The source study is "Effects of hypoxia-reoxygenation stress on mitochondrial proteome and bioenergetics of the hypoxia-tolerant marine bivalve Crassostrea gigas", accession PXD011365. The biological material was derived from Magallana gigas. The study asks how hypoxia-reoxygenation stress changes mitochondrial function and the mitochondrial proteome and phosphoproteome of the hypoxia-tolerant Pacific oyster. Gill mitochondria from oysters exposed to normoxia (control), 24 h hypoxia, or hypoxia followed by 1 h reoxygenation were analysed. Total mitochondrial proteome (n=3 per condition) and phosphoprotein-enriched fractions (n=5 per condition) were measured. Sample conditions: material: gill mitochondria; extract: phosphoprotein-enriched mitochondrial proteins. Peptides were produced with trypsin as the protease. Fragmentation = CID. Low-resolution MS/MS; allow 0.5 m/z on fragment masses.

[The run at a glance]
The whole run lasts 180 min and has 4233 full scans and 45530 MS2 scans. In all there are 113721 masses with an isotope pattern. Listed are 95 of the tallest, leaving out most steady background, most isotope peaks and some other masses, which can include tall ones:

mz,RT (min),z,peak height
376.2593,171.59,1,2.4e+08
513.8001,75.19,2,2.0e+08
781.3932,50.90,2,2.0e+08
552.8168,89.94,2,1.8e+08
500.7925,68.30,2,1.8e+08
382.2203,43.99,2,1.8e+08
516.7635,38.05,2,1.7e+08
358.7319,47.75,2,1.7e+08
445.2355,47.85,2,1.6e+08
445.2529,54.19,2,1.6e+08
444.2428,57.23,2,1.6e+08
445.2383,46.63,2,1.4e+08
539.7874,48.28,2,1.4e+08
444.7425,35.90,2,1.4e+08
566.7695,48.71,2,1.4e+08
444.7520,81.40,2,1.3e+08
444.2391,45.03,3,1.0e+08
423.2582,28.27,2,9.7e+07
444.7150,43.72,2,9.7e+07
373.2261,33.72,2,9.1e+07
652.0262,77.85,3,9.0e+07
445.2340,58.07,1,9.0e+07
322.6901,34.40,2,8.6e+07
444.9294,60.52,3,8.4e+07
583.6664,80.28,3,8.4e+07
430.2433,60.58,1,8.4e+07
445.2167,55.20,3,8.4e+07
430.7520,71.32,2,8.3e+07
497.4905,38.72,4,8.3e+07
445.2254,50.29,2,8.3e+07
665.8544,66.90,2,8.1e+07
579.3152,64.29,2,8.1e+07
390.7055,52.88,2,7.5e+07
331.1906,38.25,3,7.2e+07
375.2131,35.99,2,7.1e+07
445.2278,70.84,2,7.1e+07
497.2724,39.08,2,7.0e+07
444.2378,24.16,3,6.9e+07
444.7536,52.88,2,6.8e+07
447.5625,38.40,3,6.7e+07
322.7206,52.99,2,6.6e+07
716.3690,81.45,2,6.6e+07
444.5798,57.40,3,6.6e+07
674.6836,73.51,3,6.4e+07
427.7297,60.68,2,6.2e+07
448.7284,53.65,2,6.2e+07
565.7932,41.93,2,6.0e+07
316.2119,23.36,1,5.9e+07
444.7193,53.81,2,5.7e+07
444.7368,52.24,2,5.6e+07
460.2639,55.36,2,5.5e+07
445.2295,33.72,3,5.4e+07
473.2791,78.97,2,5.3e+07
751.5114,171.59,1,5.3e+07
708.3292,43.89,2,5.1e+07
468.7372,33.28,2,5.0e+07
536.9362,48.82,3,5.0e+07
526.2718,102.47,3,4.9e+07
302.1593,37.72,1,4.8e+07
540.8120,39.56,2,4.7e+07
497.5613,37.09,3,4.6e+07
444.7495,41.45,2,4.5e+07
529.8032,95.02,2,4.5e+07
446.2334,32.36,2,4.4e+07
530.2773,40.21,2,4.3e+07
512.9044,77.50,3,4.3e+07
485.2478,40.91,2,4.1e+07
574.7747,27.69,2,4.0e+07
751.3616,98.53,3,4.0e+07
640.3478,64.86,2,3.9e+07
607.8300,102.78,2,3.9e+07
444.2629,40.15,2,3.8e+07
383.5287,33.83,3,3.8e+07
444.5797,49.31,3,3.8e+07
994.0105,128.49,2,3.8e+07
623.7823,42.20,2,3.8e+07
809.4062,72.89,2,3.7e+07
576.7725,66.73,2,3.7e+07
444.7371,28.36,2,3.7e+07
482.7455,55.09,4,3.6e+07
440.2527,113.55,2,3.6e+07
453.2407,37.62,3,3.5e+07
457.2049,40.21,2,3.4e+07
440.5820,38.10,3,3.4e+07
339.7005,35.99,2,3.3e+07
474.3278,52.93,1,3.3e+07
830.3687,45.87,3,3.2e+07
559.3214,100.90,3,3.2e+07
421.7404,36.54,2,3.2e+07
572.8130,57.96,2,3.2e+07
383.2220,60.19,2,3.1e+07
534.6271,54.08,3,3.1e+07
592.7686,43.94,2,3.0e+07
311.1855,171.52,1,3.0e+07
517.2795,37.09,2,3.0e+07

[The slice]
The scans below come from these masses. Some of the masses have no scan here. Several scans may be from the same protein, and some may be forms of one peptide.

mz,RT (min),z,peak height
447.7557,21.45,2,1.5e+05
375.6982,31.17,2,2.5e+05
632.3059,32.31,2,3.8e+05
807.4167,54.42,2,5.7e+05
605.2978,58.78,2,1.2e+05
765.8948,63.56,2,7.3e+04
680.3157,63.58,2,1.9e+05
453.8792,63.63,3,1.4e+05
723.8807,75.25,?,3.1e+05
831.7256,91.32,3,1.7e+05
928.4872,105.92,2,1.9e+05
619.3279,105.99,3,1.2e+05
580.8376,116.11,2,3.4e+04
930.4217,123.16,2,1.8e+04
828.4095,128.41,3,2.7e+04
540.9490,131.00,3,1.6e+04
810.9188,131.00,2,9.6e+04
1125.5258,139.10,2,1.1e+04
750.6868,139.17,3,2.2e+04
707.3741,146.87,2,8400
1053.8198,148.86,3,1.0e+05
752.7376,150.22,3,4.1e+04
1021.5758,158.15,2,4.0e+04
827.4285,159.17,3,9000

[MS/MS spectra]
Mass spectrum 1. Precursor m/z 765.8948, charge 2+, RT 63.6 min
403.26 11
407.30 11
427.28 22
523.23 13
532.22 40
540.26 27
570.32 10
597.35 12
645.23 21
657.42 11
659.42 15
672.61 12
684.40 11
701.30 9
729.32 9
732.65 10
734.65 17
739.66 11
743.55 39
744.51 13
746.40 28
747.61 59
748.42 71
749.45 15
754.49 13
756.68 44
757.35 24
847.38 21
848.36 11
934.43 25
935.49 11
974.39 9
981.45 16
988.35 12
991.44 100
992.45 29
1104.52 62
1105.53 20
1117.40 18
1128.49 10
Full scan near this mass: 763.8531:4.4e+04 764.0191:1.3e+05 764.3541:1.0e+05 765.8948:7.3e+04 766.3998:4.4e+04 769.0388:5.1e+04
Best hit: NVNVLGSTTIENNR
Match confidence: 99%
Peak labels: y3+ at 403.26; b4+ at 427.28; b5-NH3+ at 523.23; y4+ at 532.22; b5+ at 540.26; b6+ at 597.35; y5+ at 645.23; y12++ at 659.42; b7+ at 684.40; y6-NH3+ at 729.32; y6+ at 746.40; precursor-H2O++ at 756.68; y7+ at 847.38; y7+ iso1 at 848.36; y8+ at 934.43; y8+ iso1 at 935.49; y9-NH3+ at 974.39; b10-H2O+ at 981.45; y9+ at 991.44; y9+ iso1 at 992.45; y10+ at 1104.52; y10+ iso1 at 1105.53; b11+ at 1128.49

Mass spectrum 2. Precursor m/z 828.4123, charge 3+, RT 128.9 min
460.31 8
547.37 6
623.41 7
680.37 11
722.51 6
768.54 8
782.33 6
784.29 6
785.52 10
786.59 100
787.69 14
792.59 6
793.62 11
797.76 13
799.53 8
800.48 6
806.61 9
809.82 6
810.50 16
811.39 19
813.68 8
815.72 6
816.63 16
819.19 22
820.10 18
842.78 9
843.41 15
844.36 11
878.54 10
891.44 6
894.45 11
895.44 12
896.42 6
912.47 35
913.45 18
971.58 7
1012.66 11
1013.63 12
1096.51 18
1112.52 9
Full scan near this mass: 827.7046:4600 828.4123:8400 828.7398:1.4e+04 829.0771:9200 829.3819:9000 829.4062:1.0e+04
Best hit: ENNLASVAIPC(cam)ISTGIYGYPSEK
Match confidence: 90%
Peak labels: y4+ at 460.31; y5+ at 623.41; y6+ at 680.37; b8-NH3+ at 782.33; y14++ at 786.59; b8+ at 799.53; y7+ at 843.41; y16++ at 878.54; b9-H2O+ at 894.45; b9-NH3+ at 895.44; b9-NH3+ iso1 at 896.42; b9+ at 912.47; b9+ iso1 at 913.45; y18++ at 971.58; b19++ at 1012.66; y9+ at 1013.63

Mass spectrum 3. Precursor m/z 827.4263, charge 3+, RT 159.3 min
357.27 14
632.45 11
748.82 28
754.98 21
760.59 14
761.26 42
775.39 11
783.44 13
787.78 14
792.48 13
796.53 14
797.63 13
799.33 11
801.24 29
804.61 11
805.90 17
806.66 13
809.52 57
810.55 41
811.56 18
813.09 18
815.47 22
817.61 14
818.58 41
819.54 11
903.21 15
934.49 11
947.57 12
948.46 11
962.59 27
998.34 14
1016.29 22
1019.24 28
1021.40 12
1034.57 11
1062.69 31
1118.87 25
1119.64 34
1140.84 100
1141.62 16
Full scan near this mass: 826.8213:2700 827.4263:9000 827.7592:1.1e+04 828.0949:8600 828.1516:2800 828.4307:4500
Best hit: SLPDVSLDYLIESTEWFAGLPK
Match confidence: 90%
Peak labels: y3+ at 357.27; y6+ at 632.45; b8-H2O+ at 809.52; y7+ at 818.58; y7+ iso1 at 819.54; y8+ at 947.57; b17++ at 998.34; b19++ at 1062.69; y20++ at 1140.84

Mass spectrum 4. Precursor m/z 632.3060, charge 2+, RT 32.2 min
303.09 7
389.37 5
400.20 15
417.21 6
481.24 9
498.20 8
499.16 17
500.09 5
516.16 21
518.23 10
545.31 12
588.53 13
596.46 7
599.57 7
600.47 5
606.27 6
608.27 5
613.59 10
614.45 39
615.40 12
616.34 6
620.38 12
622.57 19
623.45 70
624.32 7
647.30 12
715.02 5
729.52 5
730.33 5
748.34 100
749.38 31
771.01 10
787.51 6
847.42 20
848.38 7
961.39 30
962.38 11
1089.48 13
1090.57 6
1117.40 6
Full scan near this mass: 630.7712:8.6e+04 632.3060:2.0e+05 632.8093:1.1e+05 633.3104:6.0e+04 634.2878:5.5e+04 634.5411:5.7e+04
Best hit: SSGANVTEEEIK
Match confidence: 99%
Peak labels: b4+ at 303.09; b5-NH3+ at 400.20; b5+ at 417.21; y8++ at 481.24; b6-H2O+ at 498.20; b6-NH3+ at 499.16; b6-NH3+ iso1 at 500.09; b6+ at 516.16; y4+ at 518.23; y10++ at 545.31; precursor-H2O++ at 623.45; y5+ at 647.30; y6+ at 748.34; y6+ iso1 at 749.38; y7+ at 847.42; y7+ iso1 at 848.38; y8+ at 961.39; y8+ iso1 at 962.38; y10+ at 1089.48; y10+ iso1 at 1090.57; b11+ at 1117.40

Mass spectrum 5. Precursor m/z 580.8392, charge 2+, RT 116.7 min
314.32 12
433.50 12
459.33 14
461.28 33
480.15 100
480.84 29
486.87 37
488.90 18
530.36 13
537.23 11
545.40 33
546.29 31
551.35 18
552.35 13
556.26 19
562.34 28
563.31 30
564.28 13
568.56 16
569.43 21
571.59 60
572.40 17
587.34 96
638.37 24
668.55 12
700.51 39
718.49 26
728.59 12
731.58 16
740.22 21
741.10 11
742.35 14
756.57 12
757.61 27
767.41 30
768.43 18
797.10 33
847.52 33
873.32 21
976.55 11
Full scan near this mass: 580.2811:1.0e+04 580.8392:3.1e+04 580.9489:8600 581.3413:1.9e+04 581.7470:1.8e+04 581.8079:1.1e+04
Best hit: LAEFIPPVFK
Match confidence: 99%
Peak labels: b3+ at 314.32; b4+ at 461.28; y8++ at 488.90; b5-H2O+ at 556.26; precursor-H2O++ at 571.59; y5+ at 587.34; y6+ at 700.51; y7+ at 847.52; y8+ at 976.55

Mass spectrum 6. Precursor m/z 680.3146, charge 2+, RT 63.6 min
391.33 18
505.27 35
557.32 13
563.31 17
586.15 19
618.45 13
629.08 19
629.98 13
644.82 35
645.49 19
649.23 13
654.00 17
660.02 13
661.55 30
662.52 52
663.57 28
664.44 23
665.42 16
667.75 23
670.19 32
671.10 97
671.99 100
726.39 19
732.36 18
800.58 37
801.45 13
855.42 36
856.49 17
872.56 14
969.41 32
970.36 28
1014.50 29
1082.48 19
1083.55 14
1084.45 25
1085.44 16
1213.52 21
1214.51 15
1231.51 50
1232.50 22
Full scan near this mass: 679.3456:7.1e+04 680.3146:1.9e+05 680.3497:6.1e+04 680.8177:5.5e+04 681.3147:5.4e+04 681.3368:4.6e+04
Best hit: KFNDEYGDIMK
Match confidence: 99%
Peak labels: y3+ at 391.33; b4+ at 505.27; y5+ at 563.31; precursor-H2O++ at 671.10; y6+ at 726.39; y7+ at 855.42; y7+ iso1 at 856.49; b8+ at 969.41; b9+ at 1082.48; b9+ iso1 at 1083.55; y9+ at 1084.45; y9+ iso1 at 1085.44; b10+ at 1213.52; y10+ at 1231.51; y10+ iso1 at 1232.50

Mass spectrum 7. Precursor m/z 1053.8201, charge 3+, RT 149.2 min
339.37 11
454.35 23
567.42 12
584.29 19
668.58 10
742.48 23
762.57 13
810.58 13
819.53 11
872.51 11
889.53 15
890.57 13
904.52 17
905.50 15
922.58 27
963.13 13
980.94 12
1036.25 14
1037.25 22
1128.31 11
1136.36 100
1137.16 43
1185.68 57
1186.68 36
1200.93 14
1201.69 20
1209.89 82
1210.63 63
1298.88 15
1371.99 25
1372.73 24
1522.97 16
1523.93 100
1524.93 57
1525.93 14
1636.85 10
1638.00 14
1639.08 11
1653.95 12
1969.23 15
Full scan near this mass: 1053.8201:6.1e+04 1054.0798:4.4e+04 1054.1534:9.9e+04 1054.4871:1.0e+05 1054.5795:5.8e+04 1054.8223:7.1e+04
Best hit: no confident match

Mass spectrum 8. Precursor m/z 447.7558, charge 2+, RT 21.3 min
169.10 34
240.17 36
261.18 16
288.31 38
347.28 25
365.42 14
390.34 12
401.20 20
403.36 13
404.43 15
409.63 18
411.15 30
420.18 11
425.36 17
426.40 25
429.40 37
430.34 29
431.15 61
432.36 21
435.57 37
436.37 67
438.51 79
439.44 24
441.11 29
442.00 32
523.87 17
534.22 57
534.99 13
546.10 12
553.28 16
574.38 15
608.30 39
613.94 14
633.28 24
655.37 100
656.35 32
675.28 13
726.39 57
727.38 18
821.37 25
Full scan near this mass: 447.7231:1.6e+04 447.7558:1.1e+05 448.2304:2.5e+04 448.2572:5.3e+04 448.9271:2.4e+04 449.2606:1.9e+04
Best hit: no reliable match

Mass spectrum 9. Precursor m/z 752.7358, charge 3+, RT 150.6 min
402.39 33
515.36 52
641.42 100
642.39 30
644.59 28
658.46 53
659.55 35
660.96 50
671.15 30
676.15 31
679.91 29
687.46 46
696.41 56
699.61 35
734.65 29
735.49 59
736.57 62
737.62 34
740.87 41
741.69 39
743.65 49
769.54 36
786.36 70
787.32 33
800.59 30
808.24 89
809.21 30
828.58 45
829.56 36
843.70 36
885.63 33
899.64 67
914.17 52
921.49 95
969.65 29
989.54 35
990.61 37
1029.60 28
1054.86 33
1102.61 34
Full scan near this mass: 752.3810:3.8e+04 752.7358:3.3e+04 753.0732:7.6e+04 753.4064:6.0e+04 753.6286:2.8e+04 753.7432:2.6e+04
Best hit: LIDDLIGKTQEFLQPNPASR isolated at M+1
Match confidence: 55%
Also possible: LIDDLIGKTQ(deam)EFLQPNPASR (confidence 20%); anything else (confidence 25%)
The extra dalton could be deamidation or an isotope peak.
Peak labels for the first candidate: y6+ at 641.42; y6+ iso1 at 642.39; b12++ at 687.46; y7+ at 769.54; b14++ at 808.24; y15++ at 843.70; b9+ at 969.65; y9+ at 1029.60

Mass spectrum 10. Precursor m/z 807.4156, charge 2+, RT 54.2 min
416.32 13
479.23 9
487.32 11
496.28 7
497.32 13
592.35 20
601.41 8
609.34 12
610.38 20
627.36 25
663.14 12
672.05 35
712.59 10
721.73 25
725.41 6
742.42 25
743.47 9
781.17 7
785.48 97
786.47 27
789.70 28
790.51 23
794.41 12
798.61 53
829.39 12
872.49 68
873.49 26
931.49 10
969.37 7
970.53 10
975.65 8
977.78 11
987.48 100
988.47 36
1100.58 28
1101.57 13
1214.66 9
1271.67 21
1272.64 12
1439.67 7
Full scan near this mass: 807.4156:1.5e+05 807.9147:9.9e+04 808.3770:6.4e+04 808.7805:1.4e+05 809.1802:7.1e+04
Best hit: no peptide assigned

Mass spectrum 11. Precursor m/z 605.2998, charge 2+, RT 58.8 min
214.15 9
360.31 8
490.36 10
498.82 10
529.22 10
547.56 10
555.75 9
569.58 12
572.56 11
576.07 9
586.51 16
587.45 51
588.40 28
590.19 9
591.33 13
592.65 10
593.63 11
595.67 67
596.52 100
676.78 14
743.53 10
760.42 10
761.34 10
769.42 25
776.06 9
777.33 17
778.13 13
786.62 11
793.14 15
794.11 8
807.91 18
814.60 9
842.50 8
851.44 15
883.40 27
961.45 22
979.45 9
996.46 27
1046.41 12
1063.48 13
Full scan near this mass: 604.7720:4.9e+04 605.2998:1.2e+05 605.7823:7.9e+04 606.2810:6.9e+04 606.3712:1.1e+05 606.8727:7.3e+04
Best hit: VNLNYEC(cam)GIK
Match confidence: 90%
Peak labels: b2+ at 214.15; y8++ at 498.82; y9++ at 555.75; precursor-H2O++ at 596.52; y6+ at 769.42; y7+ at 883.40; y8-NH3+ at 979.45; y8+ at 996.46; b9-NH3+ at 1046.41; b9+ at 1063.48

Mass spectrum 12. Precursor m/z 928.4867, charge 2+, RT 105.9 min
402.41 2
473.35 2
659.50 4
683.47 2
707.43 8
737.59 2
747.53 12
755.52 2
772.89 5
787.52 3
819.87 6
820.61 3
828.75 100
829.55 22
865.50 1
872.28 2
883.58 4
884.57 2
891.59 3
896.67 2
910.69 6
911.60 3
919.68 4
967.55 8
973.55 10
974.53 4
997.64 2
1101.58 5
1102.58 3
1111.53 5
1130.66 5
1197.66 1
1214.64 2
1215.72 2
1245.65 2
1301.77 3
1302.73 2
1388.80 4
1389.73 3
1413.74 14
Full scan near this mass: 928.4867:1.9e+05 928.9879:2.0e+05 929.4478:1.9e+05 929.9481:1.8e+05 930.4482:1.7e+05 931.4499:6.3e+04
Best hit: LSPGLSSLQGEQWANLR
Match confidence: 99%
Peak labels: y3+ at 402.41; y4+ at 473.35; y5+ at 659.50; b8+ at 755.52; y6+ at 787.52; y15++ at 828.75; b9+ at 883.58; b9+ iso1 at 884.57; precursor-H2O++ at 919.68; y8+ at 973.55; y8+ iso1 at 974.53; y9+ at 1101.58; y9+ iso1 at 1102.58; y11+ at 1301.77; y11+ iso1 at 1302.73; y12+ at 1388.80; y12+ iso1 at 1389.73

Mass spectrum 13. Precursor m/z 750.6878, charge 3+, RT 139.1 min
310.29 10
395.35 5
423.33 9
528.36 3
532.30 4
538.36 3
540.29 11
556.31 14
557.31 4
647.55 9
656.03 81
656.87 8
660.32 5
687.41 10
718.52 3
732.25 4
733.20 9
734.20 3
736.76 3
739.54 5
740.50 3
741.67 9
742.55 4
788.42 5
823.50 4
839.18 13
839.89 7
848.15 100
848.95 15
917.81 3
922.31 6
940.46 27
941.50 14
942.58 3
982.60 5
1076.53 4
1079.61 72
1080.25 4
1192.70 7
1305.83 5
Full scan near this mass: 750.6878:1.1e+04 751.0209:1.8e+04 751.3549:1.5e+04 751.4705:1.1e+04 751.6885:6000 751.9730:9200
Best hit: LLDDVPTWPDFYQQNENR
Match confidence: 90%
Peak labels: a5+ at 528.36; y4+ at 532.30; b5-H2O+ at 538.36; b5+ at 556.31; b5+ iso1 at 557.31; y10++ at 656.03; y5+ at 660.32; y6+ at 788.42; y13-H2O++ at 839.18; y13++ at 848.15; b8+ at 940.46; b8+ iso1 at 941.50

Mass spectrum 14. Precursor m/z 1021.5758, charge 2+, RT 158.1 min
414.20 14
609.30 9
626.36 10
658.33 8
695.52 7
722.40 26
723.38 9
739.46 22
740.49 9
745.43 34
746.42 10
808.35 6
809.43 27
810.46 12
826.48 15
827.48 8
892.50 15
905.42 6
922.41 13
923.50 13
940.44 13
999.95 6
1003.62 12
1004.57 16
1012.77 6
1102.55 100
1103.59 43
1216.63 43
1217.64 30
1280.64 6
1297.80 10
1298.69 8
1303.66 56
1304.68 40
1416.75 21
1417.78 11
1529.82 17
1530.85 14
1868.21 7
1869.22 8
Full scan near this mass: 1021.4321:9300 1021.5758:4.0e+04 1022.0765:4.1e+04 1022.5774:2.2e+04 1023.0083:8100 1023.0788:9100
Best hit: NWLVLLSNPLFSEQLLR
Match confidence: 99%
Peak labels: b3+ at 414.20; b5-NH3+ at 609.30; b5+ at 626.36; y5+ at 658.33; b6-NH3+ at 722.40; b6-NH3+ iso1 at 723.38; b6+ at 739.46; b6+ iso1 at 740.49; y6+ at 745.43; y6+ iso1 at 746.42; b7-H2O+ at 808.35; b7-NH3+ at 809.43; b7-NH3+ iso1 at 810.46; b7+ at 826.48; b7+ iso1 at 827.48; y7+ at 892.50; b8-H2O+ at 922.41; b8-NH3+ at 923.50; b8+ at 940.44; precursor-H2O++ at 1012.77; y9+ at 1102.55; y9+ iso1 at 1103.59; y10+ at 1216.63; y10+ iso1 at 1217.64; b11-NH3+ at 1280.64; b11+ at 1297.80; b11+ iso1 at 1298.69; y11+ at 1303.66; y11+ iso1 at 1304.68; y12+ at 1416.75; y12+ iso1 at 1417.78; y13+ at 1529.82; y13+ iso1 at 1530.85; b16+ at 1868.21; b16+ iso1 at 1869.22

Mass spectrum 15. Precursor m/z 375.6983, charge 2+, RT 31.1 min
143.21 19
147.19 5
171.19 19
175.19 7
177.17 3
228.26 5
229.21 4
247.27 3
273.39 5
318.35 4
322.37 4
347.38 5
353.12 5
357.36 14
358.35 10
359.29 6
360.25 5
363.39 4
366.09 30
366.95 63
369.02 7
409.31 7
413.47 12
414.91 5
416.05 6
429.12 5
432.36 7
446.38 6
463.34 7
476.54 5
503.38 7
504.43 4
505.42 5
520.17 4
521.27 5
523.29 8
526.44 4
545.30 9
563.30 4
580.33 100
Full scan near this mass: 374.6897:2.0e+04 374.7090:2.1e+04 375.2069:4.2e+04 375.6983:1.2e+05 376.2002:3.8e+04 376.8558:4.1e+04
Best hit: GLGNSFR
Match confidence: 90%
Peak labels: a2+ at 143.21; b2+ at 171.19; y1+ at 175.19; b3+ at 228.26; y2+ at 322.37; precursor-H2O++ at 366.95; y3+ at 409.31; y4+ at 523.29; y5-NH3+ at 563.30; y5+ at 580.33

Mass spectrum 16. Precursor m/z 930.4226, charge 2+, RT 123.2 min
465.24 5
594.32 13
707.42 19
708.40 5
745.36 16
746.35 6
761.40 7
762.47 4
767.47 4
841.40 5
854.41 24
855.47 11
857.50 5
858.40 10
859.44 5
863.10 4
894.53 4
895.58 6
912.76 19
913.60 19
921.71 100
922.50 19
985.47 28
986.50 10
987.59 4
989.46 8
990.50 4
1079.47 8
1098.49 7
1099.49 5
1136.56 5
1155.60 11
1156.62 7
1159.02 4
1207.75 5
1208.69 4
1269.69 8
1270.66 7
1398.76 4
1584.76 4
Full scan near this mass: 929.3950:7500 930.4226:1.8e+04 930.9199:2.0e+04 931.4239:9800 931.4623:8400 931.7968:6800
Best hit: QFADENGLMFLEC(cam)SAK
Match confidence: 99%
Peak labels: y4+ at 465.24; y5+ at 594.32; y6+ at 707.42; y6+ iso1 at 708.40; b7-NH3+ at 745.36; b7-NH3+ iso1 at 746.35; y7+ at 854.41; y7+ iso1 at 855.47; b8-NH3+ at 858.40; b8-NH3+ iso1 at 859.44; precursor-H2O++ at 921.71; y8+ at 985.47; y8+ iso1 at 986.50; b9-NH3+ at 989.46; b9-NH3+ iso1 at 990.50; y9+ at 1098.49; y9+ iso1 at 1099.49; b10-NH3+ at 1136.56; y10+ at 1155.60; y10+ iso1 at 1156.62; y11+ at 1269.69; y11+ iso1 at 1270.66; y12+ at 1398.76; y14+ at 1584.76

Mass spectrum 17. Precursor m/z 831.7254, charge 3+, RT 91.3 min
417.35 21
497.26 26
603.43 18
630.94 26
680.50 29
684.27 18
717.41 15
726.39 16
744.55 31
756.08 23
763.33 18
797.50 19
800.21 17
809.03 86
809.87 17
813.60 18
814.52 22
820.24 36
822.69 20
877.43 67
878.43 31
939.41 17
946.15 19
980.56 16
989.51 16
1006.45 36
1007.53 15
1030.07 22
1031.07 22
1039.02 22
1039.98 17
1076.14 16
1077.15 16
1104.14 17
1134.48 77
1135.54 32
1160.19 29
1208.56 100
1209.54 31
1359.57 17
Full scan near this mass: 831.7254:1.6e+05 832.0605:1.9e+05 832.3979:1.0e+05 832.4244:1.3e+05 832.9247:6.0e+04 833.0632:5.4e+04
Best hit: SVYAHFPINC(cam)AVQEGGC(cam)SVEIR
Match confidence: 90%
Peak labels: y3+ at 417.35; y5+ at 603.43; b11++ at 630.94; b12++ at 680.50; b13++ at 744.55; y6+ at 763.33; b14++ at 809.03; y7+ at 820.24; y8+ at 877.43; y8+ iso1 at 878.43; b17++ at 946.15; b18-H2O++ at 980.56; b18++ or y9-NH3+ at 989.51; y9+ at 1006.45; y9+ iso1 at 1007.53; b19-H2O++ at 1030.07; b19++ at 1039.02; y10+ at 1134.48; y10+ iso1 at 1135.54; b21++ at 1160.19; b12+ at 1359.57

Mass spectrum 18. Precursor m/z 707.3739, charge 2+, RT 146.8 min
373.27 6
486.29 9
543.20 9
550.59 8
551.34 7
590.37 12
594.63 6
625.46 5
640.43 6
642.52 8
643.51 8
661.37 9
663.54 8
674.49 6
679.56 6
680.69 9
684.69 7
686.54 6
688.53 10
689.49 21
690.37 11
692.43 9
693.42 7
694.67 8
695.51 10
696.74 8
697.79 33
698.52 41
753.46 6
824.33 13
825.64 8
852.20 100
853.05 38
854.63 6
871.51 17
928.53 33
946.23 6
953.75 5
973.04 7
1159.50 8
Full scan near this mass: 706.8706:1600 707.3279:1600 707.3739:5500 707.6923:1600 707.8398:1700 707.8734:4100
Best hit: (pyro)-QNFLGPLADLQSK
Match confidence: 99%
Peak labels: b3+ at 373.27; b4+ at 486.29; b5+ at 543.20; y5+ at 590.37; b6+ at 640.43; y6+ at 661.37; precursor-H2O++ at 698.52; b7+ at 753.46; b8+ at 824.33; y8+ at 871.51; y9+ at 928.53

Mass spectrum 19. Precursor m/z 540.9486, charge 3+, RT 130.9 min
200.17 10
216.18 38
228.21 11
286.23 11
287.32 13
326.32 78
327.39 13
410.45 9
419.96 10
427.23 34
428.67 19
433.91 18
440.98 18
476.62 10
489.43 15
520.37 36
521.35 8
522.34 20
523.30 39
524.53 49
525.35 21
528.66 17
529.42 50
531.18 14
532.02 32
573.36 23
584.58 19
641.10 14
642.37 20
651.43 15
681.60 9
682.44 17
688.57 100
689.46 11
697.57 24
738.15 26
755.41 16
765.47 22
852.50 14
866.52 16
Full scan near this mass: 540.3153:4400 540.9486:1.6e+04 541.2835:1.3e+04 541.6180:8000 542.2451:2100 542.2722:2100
Best hit: NLDVEALTNMPYLK
Match confidence: 99%
Peak labels: a2+ at 200.17; b2+ at 228.21; y5++ at 326.32; b8-H2O++ at 419.96; y7++ at 433.91; y4+ at 520.37; y4+ iso1 at 521.35; b6+ at 642.37; y5+ at 651.43; b12++ at 681.60; y12-H2O++ at 688.57; y12++ at 697.57; b13++ at 738.15; b7+ at 755.41; y6+ at 765.47; y7+ at 866.52

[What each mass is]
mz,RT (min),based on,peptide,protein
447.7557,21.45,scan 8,unassigned,-
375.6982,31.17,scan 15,GLGNSFR,FERM domain-containing protein (A0A8W8MXX5)
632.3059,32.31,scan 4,SSGANVTEEEIK,Endophilin-A2 (A0A8W8ICQ7)
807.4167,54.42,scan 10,unassigned,-
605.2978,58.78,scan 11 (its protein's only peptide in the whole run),VNLNYEC(cam)GIK,Non-lysosomal glucosylceramidase (K1R968) (rests on one peptide)
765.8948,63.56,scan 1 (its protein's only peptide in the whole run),NVNVLGSTTIENNR,C-type lectin domain-containing protein (A0A8W8N9B3) (rests on one peptide)
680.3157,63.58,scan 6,KFNDEYGDIMK,Cytochrome P450 10 (K1Q0Z9)
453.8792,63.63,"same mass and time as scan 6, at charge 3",KFNDEYGDIMK,Cytochrome P450 10 (K1Q0Z9)
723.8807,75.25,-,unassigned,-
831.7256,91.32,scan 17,SVYAHFPINC(cam)AVQEGGC(cam)SVEIR,Large ribosomal subunit protein uL6 (K1S4L3)
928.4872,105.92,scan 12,LSPGLSSLQGEQWANLR,Cytochrome P450 10 (K1Q0Z9)
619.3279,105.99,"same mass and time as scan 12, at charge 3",LSPGLSSLQGEQWANLR,Cytochrome P450 10 (K1Q0Z9)
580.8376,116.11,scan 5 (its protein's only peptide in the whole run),LAEFIPPVFK,WASH complex subunit strumpellin (A0A8W8KQ52) (rests on one peptide)
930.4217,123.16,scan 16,QFADENGLMFLEC(cam)SAK,Ras-related protein Rab-14 (K1QC78)
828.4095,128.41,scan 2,ENNLASVAIPC(cam)ISTGIYGYPSEK,Macro domain-containing protein (A0A8W8I2N7)
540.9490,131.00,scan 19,NLDVEALTNMPYLK,Cytochrome P450 10 (K1Q0Z9)
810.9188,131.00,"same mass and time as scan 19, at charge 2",NLDVEALTNMPYLK,Cytochrome P450 10 (K1Q0Z9)
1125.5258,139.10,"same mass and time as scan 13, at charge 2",LLDDVPTWPDFYQQNENR,Macro domain-containing protein (A0A8W8I2N7)
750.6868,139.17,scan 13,LLDDVPTWPDFYQQNENR,Macro domain-containing protein (A0A8W8I2N7)
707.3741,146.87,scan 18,(pyro)-QNFLGPLADLQSK,Endophilin-A2 (A0A8W8ICQ7)
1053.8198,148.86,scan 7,unassigned,-
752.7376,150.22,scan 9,LIDDLIGKTQEFLQPNPASR isolated at M+1 (uncertain),"Endophilin-A2 (A0A8W8ICQ7), if the peptide is right"
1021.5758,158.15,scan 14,NWLVLLSNPLFSEQLLR,Cytochrome P450 10 (K1Q0Z9)
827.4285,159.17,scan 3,SLPDVSLDYLIESTEWFAGLPK,Uncharacterized protein (A0A8W8IAL1)

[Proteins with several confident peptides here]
- Scans 2 and 13: 2 peptides of Macro domain-containing protein (A0A8W8I2N7, Magallana gigas). These scans cover residues 68-85 and 205-227 of its 519 residues.
- Scans 4 and 18: 2 peptides of Endophilin-A2 (A0A8W8ICQ7, Magallana gigas). These scans cover residues 137-149 and 183-194 of its 359 residues. Scan 9 may belong here too.
- Scans 6, 12, 14 and 19: 4 peptides of Cytochrome P450 10 (CGI_10008972, K1Q0Z9, Magallana gigas). These scans cover residues 88-98, 104-120, 143-159 and 368-381 of its 532 residues.